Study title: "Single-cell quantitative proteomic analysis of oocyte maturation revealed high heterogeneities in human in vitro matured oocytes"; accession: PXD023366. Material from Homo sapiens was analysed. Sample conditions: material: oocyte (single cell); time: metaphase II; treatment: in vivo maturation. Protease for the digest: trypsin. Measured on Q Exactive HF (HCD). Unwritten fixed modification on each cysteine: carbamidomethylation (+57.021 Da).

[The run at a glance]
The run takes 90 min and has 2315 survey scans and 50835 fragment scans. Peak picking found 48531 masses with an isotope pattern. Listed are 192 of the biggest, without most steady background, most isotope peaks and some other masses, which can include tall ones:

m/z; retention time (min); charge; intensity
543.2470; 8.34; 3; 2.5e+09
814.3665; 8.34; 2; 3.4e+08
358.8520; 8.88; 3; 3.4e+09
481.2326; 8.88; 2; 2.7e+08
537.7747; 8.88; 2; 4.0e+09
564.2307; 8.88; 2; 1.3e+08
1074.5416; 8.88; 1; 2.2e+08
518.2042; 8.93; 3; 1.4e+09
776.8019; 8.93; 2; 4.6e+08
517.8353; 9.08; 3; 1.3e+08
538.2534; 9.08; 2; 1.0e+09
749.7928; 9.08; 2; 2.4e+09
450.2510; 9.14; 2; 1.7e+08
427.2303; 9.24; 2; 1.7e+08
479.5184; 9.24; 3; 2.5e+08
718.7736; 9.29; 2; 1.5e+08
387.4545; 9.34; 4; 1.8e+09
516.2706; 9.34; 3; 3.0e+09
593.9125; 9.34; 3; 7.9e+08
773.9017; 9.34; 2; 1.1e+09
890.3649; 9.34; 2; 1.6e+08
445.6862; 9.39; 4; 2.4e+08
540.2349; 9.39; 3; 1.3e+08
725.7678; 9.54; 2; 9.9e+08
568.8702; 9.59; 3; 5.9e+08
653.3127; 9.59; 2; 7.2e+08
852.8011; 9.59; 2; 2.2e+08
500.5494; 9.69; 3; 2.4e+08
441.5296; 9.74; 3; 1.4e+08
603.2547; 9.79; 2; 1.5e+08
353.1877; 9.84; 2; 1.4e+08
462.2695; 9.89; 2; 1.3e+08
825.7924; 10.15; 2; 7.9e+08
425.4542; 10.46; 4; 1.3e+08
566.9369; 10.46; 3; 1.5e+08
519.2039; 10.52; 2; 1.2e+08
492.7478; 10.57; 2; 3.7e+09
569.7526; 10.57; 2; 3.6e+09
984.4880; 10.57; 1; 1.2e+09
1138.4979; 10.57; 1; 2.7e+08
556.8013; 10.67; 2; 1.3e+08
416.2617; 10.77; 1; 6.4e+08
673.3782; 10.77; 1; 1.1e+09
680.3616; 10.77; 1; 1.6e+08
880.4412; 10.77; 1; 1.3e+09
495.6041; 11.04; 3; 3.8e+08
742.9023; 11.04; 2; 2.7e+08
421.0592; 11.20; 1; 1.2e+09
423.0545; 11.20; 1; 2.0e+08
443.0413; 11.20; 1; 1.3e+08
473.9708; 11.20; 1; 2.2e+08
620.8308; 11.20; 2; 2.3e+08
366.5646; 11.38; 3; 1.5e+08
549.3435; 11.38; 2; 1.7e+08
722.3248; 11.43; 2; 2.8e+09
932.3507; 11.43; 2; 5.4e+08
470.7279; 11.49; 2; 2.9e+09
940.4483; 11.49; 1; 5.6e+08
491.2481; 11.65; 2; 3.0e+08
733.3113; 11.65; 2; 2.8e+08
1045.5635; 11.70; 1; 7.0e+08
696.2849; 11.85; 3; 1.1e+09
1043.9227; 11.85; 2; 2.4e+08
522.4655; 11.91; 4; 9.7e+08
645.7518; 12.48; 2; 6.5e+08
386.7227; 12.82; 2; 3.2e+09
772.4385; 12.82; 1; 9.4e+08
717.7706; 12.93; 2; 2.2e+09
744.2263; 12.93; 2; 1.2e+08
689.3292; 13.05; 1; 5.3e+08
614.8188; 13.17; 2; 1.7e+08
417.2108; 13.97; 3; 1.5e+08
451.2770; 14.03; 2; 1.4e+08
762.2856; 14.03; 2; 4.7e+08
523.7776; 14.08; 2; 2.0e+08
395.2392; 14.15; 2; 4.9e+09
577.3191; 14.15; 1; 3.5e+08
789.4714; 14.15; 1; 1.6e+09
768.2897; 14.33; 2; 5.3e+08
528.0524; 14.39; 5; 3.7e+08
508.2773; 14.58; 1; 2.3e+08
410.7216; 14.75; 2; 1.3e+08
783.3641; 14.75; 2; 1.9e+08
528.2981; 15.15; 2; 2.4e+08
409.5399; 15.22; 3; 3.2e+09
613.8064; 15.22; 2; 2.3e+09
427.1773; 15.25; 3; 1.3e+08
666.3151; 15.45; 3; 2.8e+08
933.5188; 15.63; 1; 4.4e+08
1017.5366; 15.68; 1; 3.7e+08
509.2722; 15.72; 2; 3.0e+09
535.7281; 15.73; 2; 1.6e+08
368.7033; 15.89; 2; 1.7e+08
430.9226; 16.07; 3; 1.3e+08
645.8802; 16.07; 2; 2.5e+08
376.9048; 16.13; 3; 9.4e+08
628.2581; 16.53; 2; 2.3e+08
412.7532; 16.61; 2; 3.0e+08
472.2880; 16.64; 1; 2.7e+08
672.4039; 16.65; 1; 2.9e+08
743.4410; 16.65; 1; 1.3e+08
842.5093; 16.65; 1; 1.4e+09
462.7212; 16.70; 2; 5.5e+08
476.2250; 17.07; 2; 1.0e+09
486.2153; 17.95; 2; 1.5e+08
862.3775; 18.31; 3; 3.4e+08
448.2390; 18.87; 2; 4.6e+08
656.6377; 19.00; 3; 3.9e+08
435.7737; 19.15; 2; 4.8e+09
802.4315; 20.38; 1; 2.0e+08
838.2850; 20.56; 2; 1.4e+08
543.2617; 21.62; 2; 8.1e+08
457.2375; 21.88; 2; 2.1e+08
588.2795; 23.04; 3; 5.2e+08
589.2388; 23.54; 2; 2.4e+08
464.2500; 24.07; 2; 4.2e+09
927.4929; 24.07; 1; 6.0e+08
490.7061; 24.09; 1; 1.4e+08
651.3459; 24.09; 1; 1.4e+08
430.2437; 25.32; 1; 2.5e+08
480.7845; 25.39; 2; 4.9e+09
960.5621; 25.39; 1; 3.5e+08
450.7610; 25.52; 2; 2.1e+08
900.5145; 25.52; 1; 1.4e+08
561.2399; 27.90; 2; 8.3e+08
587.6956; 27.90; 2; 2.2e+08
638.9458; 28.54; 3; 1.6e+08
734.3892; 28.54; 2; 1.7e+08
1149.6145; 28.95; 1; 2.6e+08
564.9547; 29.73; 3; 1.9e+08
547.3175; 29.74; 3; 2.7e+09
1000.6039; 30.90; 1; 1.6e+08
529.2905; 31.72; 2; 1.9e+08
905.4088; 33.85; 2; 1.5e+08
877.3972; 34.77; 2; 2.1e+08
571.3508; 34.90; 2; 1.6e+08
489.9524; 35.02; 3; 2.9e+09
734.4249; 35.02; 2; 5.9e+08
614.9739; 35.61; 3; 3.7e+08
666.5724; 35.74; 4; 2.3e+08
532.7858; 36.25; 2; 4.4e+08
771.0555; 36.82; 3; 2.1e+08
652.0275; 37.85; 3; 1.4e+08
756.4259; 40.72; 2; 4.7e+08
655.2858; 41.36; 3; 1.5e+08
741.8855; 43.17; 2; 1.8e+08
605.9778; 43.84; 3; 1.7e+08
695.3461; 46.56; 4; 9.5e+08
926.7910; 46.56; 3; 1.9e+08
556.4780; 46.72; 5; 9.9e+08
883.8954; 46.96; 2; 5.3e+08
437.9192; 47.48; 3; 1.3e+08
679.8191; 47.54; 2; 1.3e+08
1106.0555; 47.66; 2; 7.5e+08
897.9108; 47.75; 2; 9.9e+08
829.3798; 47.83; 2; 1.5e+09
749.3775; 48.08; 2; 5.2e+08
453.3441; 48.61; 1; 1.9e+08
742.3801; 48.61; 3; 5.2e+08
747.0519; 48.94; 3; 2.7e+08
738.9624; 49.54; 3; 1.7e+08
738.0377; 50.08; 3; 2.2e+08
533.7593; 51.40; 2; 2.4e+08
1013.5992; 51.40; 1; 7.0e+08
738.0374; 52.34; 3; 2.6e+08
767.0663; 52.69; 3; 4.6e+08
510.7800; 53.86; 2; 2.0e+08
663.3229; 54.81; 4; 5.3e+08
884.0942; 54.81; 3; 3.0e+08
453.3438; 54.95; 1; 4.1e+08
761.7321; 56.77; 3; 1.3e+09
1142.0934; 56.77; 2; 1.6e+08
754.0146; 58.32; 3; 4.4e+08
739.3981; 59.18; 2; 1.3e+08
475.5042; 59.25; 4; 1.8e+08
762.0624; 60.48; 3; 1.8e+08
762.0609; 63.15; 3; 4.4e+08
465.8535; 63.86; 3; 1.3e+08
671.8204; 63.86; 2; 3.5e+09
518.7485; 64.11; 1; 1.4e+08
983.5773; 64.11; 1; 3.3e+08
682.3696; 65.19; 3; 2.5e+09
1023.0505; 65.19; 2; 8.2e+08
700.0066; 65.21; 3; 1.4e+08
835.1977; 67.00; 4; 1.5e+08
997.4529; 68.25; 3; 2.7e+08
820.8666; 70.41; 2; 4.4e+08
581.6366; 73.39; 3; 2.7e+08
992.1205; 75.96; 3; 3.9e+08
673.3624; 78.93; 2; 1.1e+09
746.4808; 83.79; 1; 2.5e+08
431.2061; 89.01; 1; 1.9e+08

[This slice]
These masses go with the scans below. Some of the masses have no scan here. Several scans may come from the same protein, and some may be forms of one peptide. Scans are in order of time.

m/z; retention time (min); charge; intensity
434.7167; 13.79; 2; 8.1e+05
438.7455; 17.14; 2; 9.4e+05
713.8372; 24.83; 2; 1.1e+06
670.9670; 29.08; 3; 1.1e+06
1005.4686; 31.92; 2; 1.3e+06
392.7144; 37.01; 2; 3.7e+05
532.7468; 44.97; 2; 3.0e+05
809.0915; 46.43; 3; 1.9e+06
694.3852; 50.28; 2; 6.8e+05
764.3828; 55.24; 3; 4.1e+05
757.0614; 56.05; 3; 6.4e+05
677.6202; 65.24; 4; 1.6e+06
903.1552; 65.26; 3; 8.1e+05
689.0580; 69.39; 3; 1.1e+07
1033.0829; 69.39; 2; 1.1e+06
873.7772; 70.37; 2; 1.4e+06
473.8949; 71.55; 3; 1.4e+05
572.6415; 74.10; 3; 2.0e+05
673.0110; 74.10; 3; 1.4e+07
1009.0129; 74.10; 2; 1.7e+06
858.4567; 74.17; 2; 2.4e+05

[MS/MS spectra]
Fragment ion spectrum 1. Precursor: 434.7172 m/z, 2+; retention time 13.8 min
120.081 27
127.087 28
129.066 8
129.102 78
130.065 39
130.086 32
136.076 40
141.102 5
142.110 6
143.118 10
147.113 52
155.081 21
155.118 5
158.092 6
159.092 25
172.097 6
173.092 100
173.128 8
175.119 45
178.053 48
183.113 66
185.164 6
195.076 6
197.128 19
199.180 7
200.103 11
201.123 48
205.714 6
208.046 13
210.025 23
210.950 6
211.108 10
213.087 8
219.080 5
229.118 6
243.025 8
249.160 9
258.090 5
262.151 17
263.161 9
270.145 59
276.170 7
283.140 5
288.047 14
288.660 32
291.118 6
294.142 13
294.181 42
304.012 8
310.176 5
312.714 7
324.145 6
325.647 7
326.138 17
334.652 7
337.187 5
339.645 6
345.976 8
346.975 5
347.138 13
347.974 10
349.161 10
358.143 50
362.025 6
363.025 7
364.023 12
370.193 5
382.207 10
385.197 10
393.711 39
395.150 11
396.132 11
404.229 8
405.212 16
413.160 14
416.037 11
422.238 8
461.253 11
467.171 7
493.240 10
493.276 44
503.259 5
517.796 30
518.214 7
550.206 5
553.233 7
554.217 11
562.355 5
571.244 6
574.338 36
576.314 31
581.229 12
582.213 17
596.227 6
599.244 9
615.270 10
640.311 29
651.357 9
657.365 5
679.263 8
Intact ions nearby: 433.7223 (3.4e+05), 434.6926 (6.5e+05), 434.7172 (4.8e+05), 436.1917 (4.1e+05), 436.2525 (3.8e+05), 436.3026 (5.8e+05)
Ions assigned:
m/z 147.113: y1+ +K
m/z 294.181: y2+ +F
m/z 422.238: y3+ +Q
m/z 493.276: y4+ +A
m/z 640.311: y5+ +M(+15.99)
m/z 370.193: y6++ +V
m/z 229.118: b2+ +EV
m/z 129.102: y1-H2O+
m/z 130.086: y1-NH3+
m/z 276.170: y2-H2O+
m/z 404.229: y3-H2O+
m/z 405.212: y3-NH3+
m/z 576.314: y5-CH4SO+
m/z 211.108: b2-H2O+
m/z 358.143: b3-H2O+
m/z 201.123: a2+
m/z 347.138: int. M(+15.99)AQ
m/z 120.081: immonium F
Ranking:
#1 EVM(+15.99)AQFK: 0.99
Protein: NACHT, LRR and PYD domains-containing protein 2 (NLRP2, Q9NX02)

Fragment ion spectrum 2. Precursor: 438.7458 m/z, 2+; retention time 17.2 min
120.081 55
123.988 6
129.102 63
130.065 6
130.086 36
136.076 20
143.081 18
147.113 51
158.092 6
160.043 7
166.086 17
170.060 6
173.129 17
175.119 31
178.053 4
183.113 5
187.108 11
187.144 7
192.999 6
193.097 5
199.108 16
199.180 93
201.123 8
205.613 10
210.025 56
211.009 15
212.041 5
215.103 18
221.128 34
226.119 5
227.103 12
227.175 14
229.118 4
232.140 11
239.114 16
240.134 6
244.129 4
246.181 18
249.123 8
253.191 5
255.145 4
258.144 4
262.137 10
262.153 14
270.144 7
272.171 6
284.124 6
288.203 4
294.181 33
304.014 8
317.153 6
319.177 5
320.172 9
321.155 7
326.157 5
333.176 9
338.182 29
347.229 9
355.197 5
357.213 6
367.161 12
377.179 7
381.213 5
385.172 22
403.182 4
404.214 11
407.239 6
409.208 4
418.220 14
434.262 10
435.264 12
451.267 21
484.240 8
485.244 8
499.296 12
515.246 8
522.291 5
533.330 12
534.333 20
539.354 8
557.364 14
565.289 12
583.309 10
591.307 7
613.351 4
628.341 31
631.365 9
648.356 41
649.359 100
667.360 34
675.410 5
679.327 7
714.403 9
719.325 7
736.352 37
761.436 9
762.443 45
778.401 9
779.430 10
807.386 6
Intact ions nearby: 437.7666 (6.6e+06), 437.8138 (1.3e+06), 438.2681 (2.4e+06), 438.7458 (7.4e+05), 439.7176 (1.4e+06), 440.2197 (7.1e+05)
Ions assigned:
m/z 147.113: y1+ +K
m/z 294.181: y2+ +F
m/z 409.208: y3+ +D
m/z 522.291: y4+ +L
m/z 779.430: y6+ +EK
m/z 227.103: b2+ +PE
m/z 355.197: b3+ +K
m/z 583.309: b5+ +LD
m/z 129.102: y1-H2O+
m/z 130.086: y1-NH3+
m/z 381.213: y6-H2O++
m/z 199.108: a2+
m/z 120.081: immonium F
Ranking:
#1 PEKLDFK: 0.75
Protein: Quinone oxidoreductase (CRYZ, Q08257), if the peptide is right

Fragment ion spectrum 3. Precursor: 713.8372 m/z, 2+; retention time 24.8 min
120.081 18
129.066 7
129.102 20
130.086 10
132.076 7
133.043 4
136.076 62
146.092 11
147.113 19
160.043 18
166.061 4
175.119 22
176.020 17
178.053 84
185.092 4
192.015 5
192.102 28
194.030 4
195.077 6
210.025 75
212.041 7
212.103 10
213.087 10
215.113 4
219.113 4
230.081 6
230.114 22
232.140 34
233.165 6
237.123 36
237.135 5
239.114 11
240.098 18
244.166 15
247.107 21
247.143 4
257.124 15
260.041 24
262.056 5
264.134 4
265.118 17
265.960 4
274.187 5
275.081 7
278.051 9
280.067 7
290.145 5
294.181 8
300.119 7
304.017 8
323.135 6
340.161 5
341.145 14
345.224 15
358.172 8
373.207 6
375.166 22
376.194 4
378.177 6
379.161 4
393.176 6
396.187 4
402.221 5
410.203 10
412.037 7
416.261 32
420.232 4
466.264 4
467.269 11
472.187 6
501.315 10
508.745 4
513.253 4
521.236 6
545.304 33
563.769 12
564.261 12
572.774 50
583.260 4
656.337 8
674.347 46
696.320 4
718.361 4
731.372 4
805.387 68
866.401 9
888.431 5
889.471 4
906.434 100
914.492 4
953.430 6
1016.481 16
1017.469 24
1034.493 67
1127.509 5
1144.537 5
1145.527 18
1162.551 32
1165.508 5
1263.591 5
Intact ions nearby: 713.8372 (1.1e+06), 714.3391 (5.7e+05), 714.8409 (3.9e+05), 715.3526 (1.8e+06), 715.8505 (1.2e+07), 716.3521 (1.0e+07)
Ions assigned:
m/z 175.119: y1+ +R
m/z 232.140: y2+ +G
m/z 345.224: y3+ +L
m/z 416.261: y4+ +A
m/z 545.304: y5+ +E
m/z 674.347: y6+ +E
m/z 805.387: y7+ +M
m/z 906.434: y8+ +T
m/z 1034.493: y9+ +Q
m/z 1162.551: y10+ +Q
m/z 1263.591: y11+ +T
m/z 265.118: b2+ +YT
m/z 393.176: b3+ +Q
m/z 521.236: b4+ +Q
m/z 215.113: y2-NH3+
m/z 656.337: y6-H2O+
m/z 888.431: y8-H2O+
m/z 1016.481: y9-H2O+
m/z 1017.469: y9-NH3+
m/z 508.745: y9-H2O++
m/z 1144.537: y10-H2O+
m/z 1145.527: y10-NH3+
m/z 572.774: y10-H2O++
m/z 247.107: b2-H2O+
m/z 375.166: b3-H2O+
m/z 237.123: a2+
m/z 212.103: int. TQ-H2O
m/z 230.114: int. TQ
m/z 257.124: int. QQ
m/z 340.161: int. TQQ-H2O
m/z 358.172: int. TQQ
m/z 136.076: immonium Y
Ranking:
#1 YTQQTMEEALGR: 0.99
Protein: von Willebrand factor A domain-containing protein 5A (VWA5A, O00534)

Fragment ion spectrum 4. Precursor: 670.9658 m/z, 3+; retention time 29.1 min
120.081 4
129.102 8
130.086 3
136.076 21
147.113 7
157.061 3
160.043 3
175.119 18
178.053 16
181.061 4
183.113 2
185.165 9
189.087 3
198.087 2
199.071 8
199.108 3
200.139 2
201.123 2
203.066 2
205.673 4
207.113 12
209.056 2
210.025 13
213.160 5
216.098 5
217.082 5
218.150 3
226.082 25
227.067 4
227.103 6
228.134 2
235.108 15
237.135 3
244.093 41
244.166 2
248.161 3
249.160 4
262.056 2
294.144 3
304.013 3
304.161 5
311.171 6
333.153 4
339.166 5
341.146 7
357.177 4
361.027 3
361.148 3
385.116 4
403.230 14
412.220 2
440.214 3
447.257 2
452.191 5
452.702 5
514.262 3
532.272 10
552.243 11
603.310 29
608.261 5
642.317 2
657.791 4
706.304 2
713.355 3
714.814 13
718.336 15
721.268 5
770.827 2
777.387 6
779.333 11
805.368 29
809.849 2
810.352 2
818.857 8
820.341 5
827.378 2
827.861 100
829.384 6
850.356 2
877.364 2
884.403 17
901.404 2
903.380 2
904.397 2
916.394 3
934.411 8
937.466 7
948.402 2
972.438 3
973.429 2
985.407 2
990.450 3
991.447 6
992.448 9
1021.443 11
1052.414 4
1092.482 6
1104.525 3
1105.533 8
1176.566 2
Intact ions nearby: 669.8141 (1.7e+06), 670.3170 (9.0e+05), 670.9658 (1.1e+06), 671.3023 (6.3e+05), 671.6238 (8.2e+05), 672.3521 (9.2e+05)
Ions assigned: none made
Ranking: no reliable match

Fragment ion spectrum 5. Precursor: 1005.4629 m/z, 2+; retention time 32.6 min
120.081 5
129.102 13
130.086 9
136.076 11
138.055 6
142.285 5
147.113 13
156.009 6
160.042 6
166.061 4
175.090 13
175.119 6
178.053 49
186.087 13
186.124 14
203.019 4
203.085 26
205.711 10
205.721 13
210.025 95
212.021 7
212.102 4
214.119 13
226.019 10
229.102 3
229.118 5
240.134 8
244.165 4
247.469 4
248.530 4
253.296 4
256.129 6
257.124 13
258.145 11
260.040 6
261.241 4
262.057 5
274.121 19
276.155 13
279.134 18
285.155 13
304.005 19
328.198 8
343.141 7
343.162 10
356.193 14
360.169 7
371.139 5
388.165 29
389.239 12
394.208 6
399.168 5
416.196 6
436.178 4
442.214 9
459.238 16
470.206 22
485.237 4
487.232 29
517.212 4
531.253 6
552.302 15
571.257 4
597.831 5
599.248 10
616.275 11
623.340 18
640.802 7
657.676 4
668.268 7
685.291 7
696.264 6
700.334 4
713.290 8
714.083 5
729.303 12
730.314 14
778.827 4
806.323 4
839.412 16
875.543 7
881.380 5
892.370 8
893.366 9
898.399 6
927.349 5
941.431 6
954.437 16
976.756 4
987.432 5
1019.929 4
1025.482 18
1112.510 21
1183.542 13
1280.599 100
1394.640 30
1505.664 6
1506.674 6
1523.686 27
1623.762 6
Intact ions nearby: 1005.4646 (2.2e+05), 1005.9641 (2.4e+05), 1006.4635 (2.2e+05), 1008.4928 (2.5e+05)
Ions assigned:
m/z 147.113: y1+ +K
m/z 276.155: y2+ +E
m/z 389.239: y3+ +I
m/z 552.302: y4+ +Y
m/z 623.340: y5+ +A
m/z 839.412: y7+ +SE
m/z 954.437: y8+ +D
m/z 1025.482: y9+ +A
m/z 1112.510: y10+ +S
m/z 1183.542: y11+ +A
m/z 1280.599: y12+ +P
m/z 640.802: y12++
m/z 1394.640: y13+ +N
m/z 1523.686: y14+ +E
m/z 203.085: b2+ +MA
m/z 274.121: b3+ +A
m/z 388.165: b4+ +N
m/z 487.232: b5+ +V
m/z 616.275: b6+ +E
m/z 730.314: b7+ +N
m/z 898.399: b9+ +PA
m/z 129.102: y1-H2O+
m/z 130.086: y1-NH3+
m/z 258.145: y2-H2O+
m/z 1505.664: y14-H2O+
m/z 371.139: b4-NH3+
m/z 470.206: b5-NH3+
m/z 599.248: b6-NH3+
m/z 713.290: b7-NH3+
m/z 881.380: b9-NH3+
m/z 175.090: a2+
m/z 360.169: a4+
m/z 459.238: a5+
m/z 186.087: int. AN
m/z 186.124: int. NV-CO
m/z 212.102: int. NP
m/z 214.119: int. NV
m/z 229.118: int. VE
m/z 256.129: int. PAS
m/z 257.124: int. AAN
m/z 285.155: int. ANV
m/z 343.162: int. NVE
m/z 356.193: int. AANV
m/z 136.076: immonium Y
m/z 1506.674: y14-H2O+ isotope
Ranking:
#1 MAANVENPASADSEAYIEK: 0.99
Protein: Kinesin-like protein KIF13B (KIF13B, Q9NQT8)

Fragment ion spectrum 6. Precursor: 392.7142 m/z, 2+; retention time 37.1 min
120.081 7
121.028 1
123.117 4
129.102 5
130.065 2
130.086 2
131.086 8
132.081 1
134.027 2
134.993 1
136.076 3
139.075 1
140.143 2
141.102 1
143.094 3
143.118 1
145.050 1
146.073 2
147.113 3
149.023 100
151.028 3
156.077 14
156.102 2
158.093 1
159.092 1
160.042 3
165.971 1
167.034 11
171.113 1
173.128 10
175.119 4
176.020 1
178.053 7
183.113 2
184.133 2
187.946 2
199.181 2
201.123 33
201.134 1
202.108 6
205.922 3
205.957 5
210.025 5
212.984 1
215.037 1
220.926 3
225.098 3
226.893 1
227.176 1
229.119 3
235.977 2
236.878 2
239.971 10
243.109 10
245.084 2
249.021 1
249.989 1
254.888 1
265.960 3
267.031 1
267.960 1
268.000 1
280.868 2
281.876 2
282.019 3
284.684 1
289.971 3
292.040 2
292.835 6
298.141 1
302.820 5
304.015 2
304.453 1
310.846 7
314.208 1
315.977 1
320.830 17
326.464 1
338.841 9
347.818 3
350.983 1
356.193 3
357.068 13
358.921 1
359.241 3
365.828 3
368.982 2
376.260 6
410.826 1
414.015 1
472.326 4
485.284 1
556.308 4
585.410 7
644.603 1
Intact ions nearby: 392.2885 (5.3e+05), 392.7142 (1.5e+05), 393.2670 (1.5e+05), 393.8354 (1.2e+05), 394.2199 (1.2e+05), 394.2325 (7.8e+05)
Ions assigned: none made
Ranking: unassigned

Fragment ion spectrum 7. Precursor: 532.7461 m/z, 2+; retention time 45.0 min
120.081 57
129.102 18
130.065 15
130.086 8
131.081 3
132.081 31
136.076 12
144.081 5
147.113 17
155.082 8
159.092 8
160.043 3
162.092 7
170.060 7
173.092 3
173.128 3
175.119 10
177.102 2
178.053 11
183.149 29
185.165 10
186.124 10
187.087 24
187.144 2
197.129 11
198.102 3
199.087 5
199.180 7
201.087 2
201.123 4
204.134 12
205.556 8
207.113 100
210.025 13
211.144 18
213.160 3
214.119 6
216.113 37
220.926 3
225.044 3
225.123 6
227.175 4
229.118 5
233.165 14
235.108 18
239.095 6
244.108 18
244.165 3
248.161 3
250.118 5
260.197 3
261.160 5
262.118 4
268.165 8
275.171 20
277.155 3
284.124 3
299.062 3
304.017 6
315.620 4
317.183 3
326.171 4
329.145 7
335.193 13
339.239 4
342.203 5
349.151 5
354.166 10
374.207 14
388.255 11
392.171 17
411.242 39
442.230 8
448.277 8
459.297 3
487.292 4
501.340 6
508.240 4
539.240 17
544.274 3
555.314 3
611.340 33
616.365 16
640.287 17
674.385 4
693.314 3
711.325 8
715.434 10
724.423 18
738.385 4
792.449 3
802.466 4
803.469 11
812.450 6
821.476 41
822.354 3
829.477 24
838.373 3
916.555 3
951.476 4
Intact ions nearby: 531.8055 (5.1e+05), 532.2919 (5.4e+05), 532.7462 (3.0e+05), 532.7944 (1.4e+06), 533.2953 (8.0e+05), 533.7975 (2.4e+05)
Ions assigned:
m/z 175.119: y1+ +R
m/z 392.171: y3+ +GC
m/z 539.240: y4+ +F
m/z 640.287: y5+ +T
m/z 711.325: y6+ +A
m/z 225.123: b2+ +E(-18.01)L
m/z 354.166: b3+ +E
m/z 693.314: y6-H2O+
m/z 822.354: y7-H2O+
m/z 207.113: b2-H2O+
m/z 508.240: b5-H2O+
m/z 197.129: a2+
m/z 326.171: a3+
m/z 120.081: immonium F
Ranking:
#1 E(-18.01)LEATFGCR: 0.40
Protein: NACHT, LRR and PYD domains-containing protein 2 (NLRP2, Q9NX02) (or a close relative), if the peptide is right

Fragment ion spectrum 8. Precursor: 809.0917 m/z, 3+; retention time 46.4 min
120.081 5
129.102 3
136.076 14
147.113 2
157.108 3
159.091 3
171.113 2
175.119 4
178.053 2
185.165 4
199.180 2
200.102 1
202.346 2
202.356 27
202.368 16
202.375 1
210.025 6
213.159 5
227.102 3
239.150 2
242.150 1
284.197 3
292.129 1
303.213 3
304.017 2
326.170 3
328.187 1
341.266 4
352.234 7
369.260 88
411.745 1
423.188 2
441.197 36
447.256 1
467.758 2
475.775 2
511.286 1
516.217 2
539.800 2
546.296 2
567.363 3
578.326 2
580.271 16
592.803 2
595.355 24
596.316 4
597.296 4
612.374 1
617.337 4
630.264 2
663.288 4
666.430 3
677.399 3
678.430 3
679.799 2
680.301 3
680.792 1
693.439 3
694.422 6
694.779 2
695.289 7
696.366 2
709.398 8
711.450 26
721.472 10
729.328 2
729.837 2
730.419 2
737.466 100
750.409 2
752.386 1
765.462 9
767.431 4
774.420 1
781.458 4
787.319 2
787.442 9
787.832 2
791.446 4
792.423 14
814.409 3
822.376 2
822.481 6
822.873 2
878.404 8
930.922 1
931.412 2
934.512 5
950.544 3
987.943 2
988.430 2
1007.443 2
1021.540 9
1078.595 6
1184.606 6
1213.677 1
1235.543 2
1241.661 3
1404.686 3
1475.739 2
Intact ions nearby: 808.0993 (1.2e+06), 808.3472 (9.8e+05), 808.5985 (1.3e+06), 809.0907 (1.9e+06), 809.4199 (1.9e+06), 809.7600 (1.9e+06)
Ions assigned:
m/z 175.119: y1+ +R
m/z 303.213: y2+ +K
m/z 546.296: y4+ +NE
m/z 617.337: y5+ +A
m/z 730.419: y6+ +L
m/z 787.442: y7+ +G
m/z 934.512: y8+ +F
m/z 467.758: y8++
m/z 1021.540: y9+ +S
m/z 1184.606: y10+ +Y
m/z 592.803: y10++
m/z 1404.686: y12+ +GY
m/z 1475.739: y13+ +A
m/z 596.316: b5+
m/z 709.398: b6+ +L
m/z 822.481: b7+ +I
m/z 411.745: b7++
m/z 950.544: b8+ +Q
m/z 475.775: b8++
m/z 511.286: b9++ +A
m/z 1078.595: b10+ +G
m/z 539.800: b10++
m/z 1241.661: b11+ +Y
m/z 157.108: y1-H2O+
m/z 120.081: immonium F
m/z 136.076: immonium Y
Ranking:
#1 LRNPDLIQAGYYSFGLANEKR: 0.99
Protein: NACHT, LRR and PYD domains-containing protein 2 (NLRP2, Q9NX02)

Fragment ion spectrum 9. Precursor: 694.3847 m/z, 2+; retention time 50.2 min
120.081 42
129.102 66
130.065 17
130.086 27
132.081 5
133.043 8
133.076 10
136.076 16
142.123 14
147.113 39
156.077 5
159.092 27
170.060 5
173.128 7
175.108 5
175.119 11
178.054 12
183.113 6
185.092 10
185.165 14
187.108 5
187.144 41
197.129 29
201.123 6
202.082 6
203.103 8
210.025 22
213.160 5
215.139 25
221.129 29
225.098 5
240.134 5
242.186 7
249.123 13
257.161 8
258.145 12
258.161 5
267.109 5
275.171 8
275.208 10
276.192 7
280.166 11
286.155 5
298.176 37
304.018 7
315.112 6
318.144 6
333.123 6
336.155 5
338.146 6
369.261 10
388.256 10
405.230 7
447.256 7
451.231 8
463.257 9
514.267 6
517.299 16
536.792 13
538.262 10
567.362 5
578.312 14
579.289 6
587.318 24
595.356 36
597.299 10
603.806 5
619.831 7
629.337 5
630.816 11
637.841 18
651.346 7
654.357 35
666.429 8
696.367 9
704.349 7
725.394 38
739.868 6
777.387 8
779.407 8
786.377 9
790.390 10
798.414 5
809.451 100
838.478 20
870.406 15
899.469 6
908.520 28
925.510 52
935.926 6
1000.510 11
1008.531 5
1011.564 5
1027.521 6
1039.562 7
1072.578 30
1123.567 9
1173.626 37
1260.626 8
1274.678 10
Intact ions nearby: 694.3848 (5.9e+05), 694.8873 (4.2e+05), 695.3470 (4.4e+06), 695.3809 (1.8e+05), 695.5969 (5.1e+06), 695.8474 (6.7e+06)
Ions assigned:
m/z 147.113: y1+ +K
m/z 275.171: y2+ +Q
m/z 388.256: y3+ +L
m/z 517.299: y4+ +E
m/z 654.357: y5+ +H
m/z 725.394: y6+ +A
m/z 838.478: y7+ +L
m/z 925.510: y8+ +S
m/z 1072.578: y9+ +F
m/z 536.792: y9++
m/z 1173.626: y10+ +T
m/z 587.318: y10++
m/z 1274.678: y11+ +T
m/z 637.841: y11++
m/z 215.139: b2+ +IT
m/z 463.257: b4+ +TF
m/z 1000.510: b9+
m/z 129.102: y1-H2O+
m/z 130.086: y1-NH3+
m/z 257.161: y2-H2O+
m/z 258.145: y2-NH3+
m/z 578.312: y10-H2O++
m/z 197.129: b2-H2O+
m/z 298.176: b3-H2O+
m/z 187.144: a2+
m/z 173.128: int. SL-CO
m/z 175.108: int. TT-CO
m/z 183.113: int. SL-H2O
m/z 185.092: int. TT-H2O
m/z 201.123: int. SL
m/z 203.103: int. TT
m/z 221.129: int. TF-CO
m/z 249.123: int. TF
m/z 267.109: int. HE
m/z 318.144: int. TFS-H2O
m/z 336.155: int. TFS
m/z 338.146: int. AHE
m/z 451.231: int. LAHE
m/z 120.081: immonium F
Ranking:
#1 ITTFSLAHELQK: 0.99
Protein: NACHT, LRR and PYD domains-containing protein 2 (NLRP2, Q9NX02)

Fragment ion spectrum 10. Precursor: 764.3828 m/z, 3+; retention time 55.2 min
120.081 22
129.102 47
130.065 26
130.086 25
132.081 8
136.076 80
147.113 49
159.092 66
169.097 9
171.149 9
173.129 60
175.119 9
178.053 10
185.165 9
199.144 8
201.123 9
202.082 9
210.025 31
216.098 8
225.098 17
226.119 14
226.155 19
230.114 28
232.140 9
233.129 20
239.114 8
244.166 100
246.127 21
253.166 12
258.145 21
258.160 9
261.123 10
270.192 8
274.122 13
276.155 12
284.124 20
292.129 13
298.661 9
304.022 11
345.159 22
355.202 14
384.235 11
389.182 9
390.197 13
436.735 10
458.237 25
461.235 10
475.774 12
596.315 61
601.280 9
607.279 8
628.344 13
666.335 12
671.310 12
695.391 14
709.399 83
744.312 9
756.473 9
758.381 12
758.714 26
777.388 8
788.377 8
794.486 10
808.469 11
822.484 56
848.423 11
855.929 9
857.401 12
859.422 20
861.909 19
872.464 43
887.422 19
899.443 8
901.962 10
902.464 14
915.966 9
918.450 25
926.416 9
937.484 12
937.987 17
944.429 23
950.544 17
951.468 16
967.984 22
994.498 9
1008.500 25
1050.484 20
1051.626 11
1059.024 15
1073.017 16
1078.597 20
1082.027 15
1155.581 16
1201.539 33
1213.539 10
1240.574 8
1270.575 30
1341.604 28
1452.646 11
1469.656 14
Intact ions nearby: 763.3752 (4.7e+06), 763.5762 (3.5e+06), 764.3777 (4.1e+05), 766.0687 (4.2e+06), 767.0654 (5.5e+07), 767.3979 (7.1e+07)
Ions assigned: none made
Ranking: unknown

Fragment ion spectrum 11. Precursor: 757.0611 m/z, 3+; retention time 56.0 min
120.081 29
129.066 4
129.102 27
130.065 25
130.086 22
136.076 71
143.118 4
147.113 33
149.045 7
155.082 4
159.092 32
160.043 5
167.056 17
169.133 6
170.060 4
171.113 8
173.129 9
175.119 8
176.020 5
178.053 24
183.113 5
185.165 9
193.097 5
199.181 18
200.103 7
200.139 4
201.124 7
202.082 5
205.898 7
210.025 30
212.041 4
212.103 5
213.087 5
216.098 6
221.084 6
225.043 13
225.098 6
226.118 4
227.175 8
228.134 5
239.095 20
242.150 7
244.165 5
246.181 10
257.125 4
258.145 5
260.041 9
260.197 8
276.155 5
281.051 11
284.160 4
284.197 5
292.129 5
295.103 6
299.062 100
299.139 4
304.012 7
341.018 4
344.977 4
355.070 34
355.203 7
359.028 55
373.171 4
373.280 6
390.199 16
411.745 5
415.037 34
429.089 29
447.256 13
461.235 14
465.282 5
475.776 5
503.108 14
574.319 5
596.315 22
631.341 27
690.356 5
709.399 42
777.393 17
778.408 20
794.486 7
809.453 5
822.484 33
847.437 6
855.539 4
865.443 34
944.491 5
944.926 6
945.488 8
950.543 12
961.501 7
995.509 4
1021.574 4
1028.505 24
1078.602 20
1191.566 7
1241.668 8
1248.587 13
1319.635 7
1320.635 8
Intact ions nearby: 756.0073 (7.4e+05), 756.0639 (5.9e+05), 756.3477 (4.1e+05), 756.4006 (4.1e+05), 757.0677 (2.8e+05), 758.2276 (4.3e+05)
Compared with scan 8, this peptide measures about 156.09 Da lighter. The peaks in common include that scan's b5+, b6+, b7+, b7++, b8+, b8++, b10+ and b11+. Shifted by that mass: scan 8's y4+ to 390.199 (y3+ here), y5+ to 461.235 (y4+ here), y6+ to 574.319 (y5+ here), y7+ to 631.341 (y6+ here), y8+ to 778.408 (y7+ here).
Ions assigned:
m/z 147.113: y1+ +K
m/z 276.155: y2+ +E
m/z 390.199: y3+ +N
m/z 461.235: y4+ +A
m/z 574.319: y5+ +L
m/z 631.341: y6+ +G
m/z 778.408: y7+ +F
m/z 865.443: y8+ +S
m/z 1028.505: y9+ +Y
m/z 1191.566: y10+ +Y
m/z 1248.587: y11+ +G
m/z 1319.635: y12+ +A
m/z 596.315: b5+
m/z 709.399: b6+ +L
m/z 355.203: b6++
m/z 822.484: b7+ +I
m/z 411.745: b7++
m/z 950.543: b8+ +Q
m/z 475.776: b8++
m/z 1021.574: b9+ +A
m/z 1078.602: b10+ +G
m/z 1241.668: b11+ +Y
m/z 129.102: y1-H2O+
m/z 130.086: y1-NH3+
m/z 258.145: y2-H2O+
m/z 373.171: y3-NH3+
m/z 847.437: y8-H2O+
m/z 794.486: a7+
m/z 242.150: int. GLA
m/z 257.125: int. QAG
m/z 292.129: int. AGY
m/z 120.081: immonium F
m/z 136.076: immonium Y
m/z 1320.635: y12+ isotope
Ranking:
#1 LRNPDLIQAGYYSFGLANEK: 0.99
Protein: NACHT, LRR and PYD domains-containing protein 2 (NLRP2, Q9NX02)

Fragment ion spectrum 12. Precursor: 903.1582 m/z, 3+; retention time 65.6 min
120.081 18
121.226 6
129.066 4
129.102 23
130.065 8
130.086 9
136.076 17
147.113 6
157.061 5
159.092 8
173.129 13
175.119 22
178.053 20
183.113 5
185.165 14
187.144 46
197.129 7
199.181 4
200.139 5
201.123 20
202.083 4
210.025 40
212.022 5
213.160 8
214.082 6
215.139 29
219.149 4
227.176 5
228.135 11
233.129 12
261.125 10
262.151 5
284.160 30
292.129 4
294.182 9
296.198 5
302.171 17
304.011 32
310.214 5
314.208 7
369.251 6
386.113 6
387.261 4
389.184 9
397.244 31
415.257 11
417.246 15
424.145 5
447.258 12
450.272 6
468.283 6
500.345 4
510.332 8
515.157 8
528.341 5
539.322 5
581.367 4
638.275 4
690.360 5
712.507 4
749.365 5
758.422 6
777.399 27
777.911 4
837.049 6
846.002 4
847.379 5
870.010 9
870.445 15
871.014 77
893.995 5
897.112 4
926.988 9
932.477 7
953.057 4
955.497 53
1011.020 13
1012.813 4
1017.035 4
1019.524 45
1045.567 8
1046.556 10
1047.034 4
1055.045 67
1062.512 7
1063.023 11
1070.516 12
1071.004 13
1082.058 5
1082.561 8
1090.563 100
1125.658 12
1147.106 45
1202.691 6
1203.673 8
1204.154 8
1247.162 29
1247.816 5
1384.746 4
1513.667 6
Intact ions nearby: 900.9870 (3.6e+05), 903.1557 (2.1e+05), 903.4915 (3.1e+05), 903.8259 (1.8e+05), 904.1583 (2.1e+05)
Ions assigned:
m/z 175.119: y1+ +R
m/z 417.246: y3+ +LE
m/z 777.399: y13++
m/z 870.445: y14++ +W
m/z 926.988: y15++ +L
m/z 955.497: y16++ +G
m/z 1019.524: y17++ +Q
m/z 1055.045: y18++ +A
m/z 1090.563: y19++ +A
m/z 1147.106: y20++ +L
m/z 1247.162: y22++ +SL
m/z 215.139: b2+ +TL
m/z 302.171: b3+ +S
m/z 415.257: b4+ +L
m/z 528.341: b5+ +L
m/z 1011.020: y17-NH3++
m/z 1082.058: y19-NH3++
m/z 197.129: b2-H2O+
m/z 284.160: b3-H2O+
m/z 397.244: b4-H2O+
m/z 510.332: b5-H2O+
m/z 581.367: b6-H2O+
m/z 187.144: a2+
m/z 387.261: a4+
m/z 500.345: a5+
m/z 173.129: int. LS-CO
m/z 183.113: int. LS-H2O
m/z 185.165: int. VL-CO
m/z 199.181: int. LL-CO
m/z 201.123: int. LS
m/z 213.160: int. VL
m/z 227.176: int. LL
m/z 296.198: int. LSL-H2O
m/z 314.208: int. LSL
m/z 369.251: int. LLAA
m/z 159.092: immonium W
m/z 1082.561: y19-NH3++ isotope
Ranking:
#1 TLSLLAAQGLWAQTSVLHREDLER: 0.99
Protein: NACHT, LRR and PYD domains-containing protein 2 (NLRP2, Q9NX02)

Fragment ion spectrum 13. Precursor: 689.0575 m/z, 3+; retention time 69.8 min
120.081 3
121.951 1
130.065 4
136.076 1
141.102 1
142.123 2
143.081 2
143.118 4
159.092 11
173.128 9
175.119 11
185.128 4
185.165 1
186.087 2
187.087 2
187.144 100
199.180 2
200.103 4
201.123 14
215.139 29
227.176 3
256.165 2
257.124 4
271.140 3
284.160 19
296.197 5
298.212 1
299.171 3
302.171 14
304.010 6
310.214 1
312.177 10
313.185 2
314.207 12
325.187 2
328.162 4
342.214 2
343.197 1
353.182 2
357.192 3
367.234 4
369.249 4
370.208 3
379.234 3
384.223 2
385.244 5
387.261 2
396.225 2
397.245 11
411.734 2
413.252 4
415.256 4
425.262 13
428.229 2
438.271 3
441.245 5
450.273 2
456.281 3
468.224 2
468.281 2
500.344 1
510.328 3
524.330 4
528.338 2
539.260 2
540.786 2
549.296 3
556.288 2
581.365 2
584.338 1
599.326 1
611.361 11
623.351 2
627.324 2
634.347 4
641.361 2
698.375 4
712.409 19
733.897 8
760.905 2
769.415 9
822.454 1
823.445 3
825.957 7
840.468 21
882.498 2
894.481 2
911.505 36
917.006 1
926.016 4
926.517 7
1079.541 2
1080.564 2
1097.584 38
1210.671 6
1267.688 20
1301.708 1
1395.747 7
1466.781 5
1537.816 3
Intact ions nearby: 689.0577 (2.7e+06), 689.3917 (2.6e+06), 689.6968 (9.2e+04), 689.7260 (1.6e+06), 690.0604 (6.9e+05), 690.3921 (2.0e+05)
Compared with scan 12, the neutral mass is about 642.30 Da lighter. Shared peaks include scan 12's b2+, b3+, b4+, b5+ and y1+. Shifted by that mass, divided by the ion's charge: scan 12's y14++ to 549.296 (y9++ here), y16++ to 634.347 (y11++ here), y17++ to 698.375 (y12++ here), y18++ to 733.897 (y13++ here), y19++ to 769.415 (y14++ here).
Ions assigned:
m/z 175.119: y1+ +R
m/z 312.177: y2+ +H
m/z 425.262: y3+ +L
m/z 524.330: y4+ +V
m/z 611.361: y5+ +S
m/z 712.409: y6+ +T
m/z 840.468: y7+ +Q
m/z 911.505: y8+ +A
m/z 1097.584: y9+ +W
m/z 549.296: y9++
m/z 1210.671: y10+ +L
m/z 1267.688: y11+ +G
m/z 634.347: y11++
m/z 1395.747: y12+ +Q
m/z 698.375: y12++
m/z 1466.781: y13+ +A
m/z 733.897: y13++
m/z 1537.816: y14+ +A
m/z 769.415: y14++
m/z 825.957: y15++ +L
m/z 882.498: y16++ +L
m/z 926.016: y17++ +S
m/z 215.139: b2+ +TL
m/z 302.171: b3+ +S
m/z 415.256: b4+ +L
m/z 528.338: b5+ +L
m/z 822.454: y7-H2O+
m/z 823.445: y7-NH3+
m/z 411.734: y7-H2O++
m/z 894.481: y8-NH3+
m/z 1080.564: y9-NH3+
m/z 540.786: y9-NH3++
m/z 760.905: y14-NH3++
m/z 917.006: y17-H2O++
m/z 284.160: b3-H2O+
m/z 397.245: b4-H2O+
m/z 510.328: b5-H2O+
m/z 581.365: b6-H2O+
m/z 187.144: a2+
m/z 387.261: a4+
m/z 500.344: a5+
m/z 143.081: int. AA
m/z 173.128: int. LS-CO
m/z 185.128: int. LA
m/z 186.087: int. QG
m/z 199.180: int. LL-CO
m/z 200.103: int. AQ
m/z 201.123: int. LS
m/z 227.176: int. LL
m/z 256.165: int. LAA
m/z 257.124: int. AQG
m/z 271.140: int. AAQ
m/z 296.197: int. LSL-H2O
m/z 298.212: int. LLA
m/z 299.171: int. QGL
m/z 314.207: int. LSL
m/z 328.162: int. AAQG
m/z 357.192: int. GLW
m/z 369.249: int. LLAA
m/z 370.208: int. AQGL
m/z 384.223: int. LAAQ
m/z 385.244: int. SLLA
m/z 428.229: int. GLWA
m/z 159.092: immonium W
m/z 926.517: y17++ isotope
Ranking:
#1 TLSLLAAQGLWAQTSVLHR: 0.99
Protein: NACHT, LRR and PYD domains-containing protein 2 (NLRP2, Q9NX02)

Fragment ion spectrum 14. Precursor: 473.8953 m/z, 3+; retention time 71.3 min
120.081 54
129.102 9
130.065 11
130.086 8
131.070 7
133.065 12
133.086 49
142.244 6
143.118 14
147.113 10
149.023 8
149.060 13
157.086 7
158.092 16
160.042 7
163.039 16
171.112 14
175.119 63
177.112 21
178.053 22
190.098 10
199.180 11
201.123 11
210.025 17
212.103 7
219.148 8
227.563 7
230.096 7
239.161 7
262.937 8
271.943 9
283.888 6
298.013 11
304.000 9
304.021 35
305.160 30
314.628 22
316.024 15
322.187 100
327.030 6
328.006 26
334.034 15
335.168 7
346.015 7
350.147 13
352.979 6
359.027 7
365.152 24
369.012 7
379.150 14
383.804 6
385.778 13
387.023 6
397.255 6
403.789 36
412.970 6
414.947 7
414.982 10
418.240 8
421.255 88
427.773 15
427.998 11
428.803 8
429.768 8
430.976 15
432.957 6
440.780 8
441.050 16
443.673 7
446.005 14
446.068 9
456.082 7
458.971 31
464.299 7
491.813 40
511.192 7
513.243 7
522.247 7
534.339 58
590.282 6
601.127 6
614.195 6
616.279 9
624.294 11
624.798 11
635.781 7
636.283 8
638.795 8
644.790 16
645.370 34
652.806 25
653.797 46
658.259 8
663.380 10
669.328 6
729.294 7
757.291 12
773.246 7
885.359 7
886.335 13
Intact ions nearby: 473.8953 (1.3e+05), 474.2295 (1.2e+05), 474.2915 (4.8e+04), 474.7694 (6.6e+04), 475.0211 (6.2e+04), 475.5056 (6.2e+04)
Ions assigned: none made
Ranking: unidentified

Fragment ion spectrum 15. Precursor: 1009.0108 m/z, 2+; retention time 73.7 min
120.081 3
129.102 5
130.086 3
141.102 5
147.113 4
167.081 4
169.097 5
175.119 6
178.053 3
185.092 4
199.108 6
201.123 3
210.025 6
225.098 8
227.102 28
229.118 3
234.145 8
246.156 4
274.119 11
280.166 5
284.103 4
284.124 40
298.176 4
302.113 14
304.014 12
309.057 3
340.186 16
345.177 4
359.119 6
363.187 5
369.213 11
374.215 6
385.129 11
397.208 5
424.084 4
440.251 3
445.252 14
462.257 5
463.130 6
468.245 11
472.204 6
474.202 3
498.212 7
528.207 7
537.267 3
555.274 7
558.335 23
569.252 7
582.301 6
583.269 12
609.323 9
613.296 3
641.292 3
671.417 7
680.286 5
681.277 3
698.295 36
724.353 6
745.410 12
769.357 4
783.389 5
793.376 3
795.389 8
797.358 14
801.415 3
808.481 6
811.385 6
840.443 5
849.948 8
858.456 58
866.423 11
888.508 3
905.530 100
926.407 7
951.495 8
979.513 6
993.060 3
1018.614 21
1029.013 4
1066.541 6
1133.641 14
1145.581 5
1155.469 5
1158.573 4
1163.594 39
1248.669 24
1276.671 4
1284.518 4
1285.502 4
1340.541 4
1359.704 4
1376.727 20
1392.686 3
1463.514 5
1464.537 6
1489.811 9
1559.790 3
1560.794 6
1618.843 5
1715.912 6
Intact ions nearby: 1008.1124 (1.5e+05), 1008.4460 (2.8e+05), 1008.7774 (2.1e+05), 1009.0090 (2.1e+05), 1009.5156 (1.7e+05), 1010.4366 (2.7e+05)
Ions assigned:
m/z 175.119: y1+ +R
m/z 246.156: y2+ +A
m/z 374.215: y3+ +Q
m/z 445.252: y4+ +A
m/z 558.335: y5+ +L
m/z 671.417: y6+ +I
m/z 808.481: y7+ +H
m/z 905.530: y8+ +P
m/z 1018.614: y9+ +I
m/z 1133.641: y10+ +D
m/z 1248.669: y11+ +D
m/z 1376.727: y12+ +Q
m/z 1489.811: y13+ +L
m/z 745.410: y13++
m/z 1618.843: y14+ +E
m/z 1715.912: y15+ +P
m/z 858.456: y15++
m/z 951.495: y16++ +W
m/z 302.113: b2+ +DW
m/z 528.207: b4+ +PE
m/z 641.292: b5+ +L
m/z 769.357: b6+ +Q
m/z 888.508: y8-NH3+
m/z 1359.704: y12-NH3+
m/z 801.415: y14-NH3++
m/z 849.948: y15-NH3++
m/z 284.103: b2-H2O+
m/z 274.119: a2+
m/z 613.296: a5+
m/z 199.108: int. PE-CO
m/z 201.123: int. DI-CO
m/z 227.102: int. PE
m/z 229.118: int. DI
m/z 340.186: int. PEL
m/z 359.119: int. QDD
m/z 468.245: int. PELQ
m/z 472.204: int. LQDD
m/z 583.269: int. PELQD
m/z 698.295: int. PELQDD
Ranking:
#1 DWPELQDDIPHILAQAR: 0.99
Protein: NACHT, LRR and PYD domains-containing protein 2 (NLRP2, Q9NX02)

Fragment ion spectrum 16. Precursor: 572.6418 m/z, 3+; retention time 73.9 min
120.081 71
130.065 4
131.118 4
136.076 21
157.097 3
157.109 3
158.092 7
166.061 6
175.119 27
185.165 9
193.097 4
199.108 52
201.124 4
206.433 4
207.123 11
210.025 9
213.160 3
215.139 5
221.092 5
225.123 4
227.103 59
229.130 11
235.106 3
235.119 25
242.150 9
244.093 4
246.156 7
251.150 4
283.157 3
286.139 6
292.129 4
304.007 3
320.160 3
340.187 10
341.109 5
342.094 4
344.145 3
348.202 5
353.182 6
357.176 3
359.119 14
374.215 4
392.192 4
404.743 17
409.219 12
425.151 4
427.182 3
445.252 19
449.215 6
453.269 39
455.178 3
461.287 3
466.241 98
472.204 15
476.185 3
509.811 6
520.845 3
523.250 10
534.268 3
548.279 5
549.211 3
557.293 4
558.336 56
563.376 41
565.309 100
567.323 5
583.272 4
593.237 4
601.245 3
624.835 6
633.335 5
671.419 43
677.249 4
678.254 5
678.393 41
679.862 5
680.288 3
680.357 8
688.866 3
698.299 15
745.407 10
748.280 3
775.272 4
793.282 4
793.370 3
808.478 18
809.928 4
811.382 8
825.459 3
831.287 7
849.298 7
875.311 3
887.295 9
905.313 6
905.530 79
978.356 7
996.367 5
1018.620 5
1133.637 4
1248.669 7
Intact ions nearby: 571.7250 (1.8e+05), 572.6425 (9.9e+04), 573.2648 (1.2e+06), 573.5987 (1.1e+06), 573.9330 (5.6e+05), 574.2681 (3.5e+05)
Compared with scan 15, the neutral mass is about 301.10 Da lighter. The two peak together, so the shorter may have broken off the longer in the ion source. The peaks in common include scan 15's y5+, y6+, y7+, y8+, y9+, y10+, y11+ and y13++. Shifted by that mass: that scan's b4+ to 227.103 (b2+ here), b5+ to 340.187 (b3+ here).
Ions assigned:
m/z 175.119: y1+ +R
m/z 246.156: y2+ +A
m/z 374.215: y3+ +Q
m/z 445.252: y4+ +A
m/z 558.336: y5+ +L
m/z 671.419: y6+ +I
m/z 808.478: y7+ +H
m/z 404.743: y7++
m/z 905.530: y8+ +P
m/z 453.269: y8++
m/z 1018.620: y9+ +I
m/z 509.811: y9++
m/z 1133.637: y10+ +D
m/z 567.323: y10++
m/z 1248.669: y11+ +D
m/z 624.835: y11++
m/z 688.866: y12++ +Q
m/z 745.407: y13++ +L
m/z 809.928: y14++ +E
m/z 227.103: b2+ +PE
m/z 340.187: b3+ +L
m/z 583.272: b5+ +QD
m/z 698.299: b6+ +D
m/z 811.382: b7+ +I
m/z 523.250: b9++ +PH
m/z 157.109: y1-H2O+
m/z 158.092: y1-NH3+
m/z 229.130: y2-NH3+
m/z 679.862: y12-H2O++
m/z 680.357: y12-NH3++
m/z 680.288: b6-H2O+
m/z 793.370: b7-H2O+
m/z 199.108: a2+
m/z 207.123: int. PH-CO
m/z 235.119: int. PH
m/z 242.150: int. LQ
m/z 244.093: int. QD
m/z 251.150: int. HI
m/z 344.145: int. DDI
m/z 348.202: int. IPH
m/z 357.176: int. LQD
m/z 359.119: int. QDD
m/z 461.287: int. IPHI
m/z 472.204: int. LQDD
Ranking:
#1 PELQDDIPHILAQAR: 0.99
Protein: NACHT, LRR and PYD domains-containing protein 2 (NLRP2, Q9NX02)

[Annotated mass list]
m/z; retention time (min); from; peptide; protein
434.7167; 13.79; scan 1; EVM(+15.99)AQFK; NLRP2
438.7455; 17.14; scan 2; PEKLDFK (uncertain); CRYZ, if the peptide is right
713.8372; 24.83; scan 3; YTQQTMEEALGR; VWA5A
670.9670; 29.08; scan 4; not assigned; -
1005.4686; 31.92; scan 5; MAANVENPASADSEAYIEK; KIF13B
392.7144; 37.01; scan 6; not assigned; -
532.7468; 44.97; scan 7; E(-18.01)LEATFGCR (only a guess); NLRP2 (or a close relative), if the peptide is right
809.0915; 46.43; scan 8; LRNPDLIQAGYYSFGLANEKR; NLRP2
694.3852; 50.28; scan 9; ITTFSLAHELQK; NLRP2
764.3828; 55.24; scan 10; not assigned; -
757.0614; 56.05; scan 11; LRNPDLIQAGYYSFGLANEK; NLRP2
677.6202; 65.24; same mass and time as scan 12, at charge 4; TLSLLAAQGLWAQTSVLHREDLER; NLRP2
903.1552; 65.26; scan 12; TLSLLAAQGLWAQTSVLHREDLER; NLRP2
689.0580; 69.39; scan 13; TLSLLAAQGLWAQTSVLHR; NLRP2
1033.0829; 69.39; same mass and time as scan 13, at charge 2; TLSLLAAQGLWAQTSVLHR; NLRP2
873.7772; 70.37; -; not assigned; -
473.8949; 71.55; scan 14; not assigned; -
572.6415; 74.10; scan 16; PELQDDIPHILAQAR; NLRP2
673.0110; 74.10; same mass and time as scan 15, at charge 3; DWPELQDDIPHILAQAR; NLRP2
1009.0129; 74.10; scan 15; DWPELQDDIPHILAQAR; NLRP2
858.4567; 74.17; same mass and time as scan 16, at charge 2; PELQDDIPHILAQAR; NLRP2

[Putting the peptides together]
- Scans 1, 8, 9, 11, 12, 13, 15 and 16: 8 peptides of NACHT, LRR and PYD domains-containing protein 2 (NLRP2, Q9NX02). These scans cover residues 30-41, 265-281, 449-472, 545-565 and 620-626 of its 1062 residues. Scan 7 may belong here too.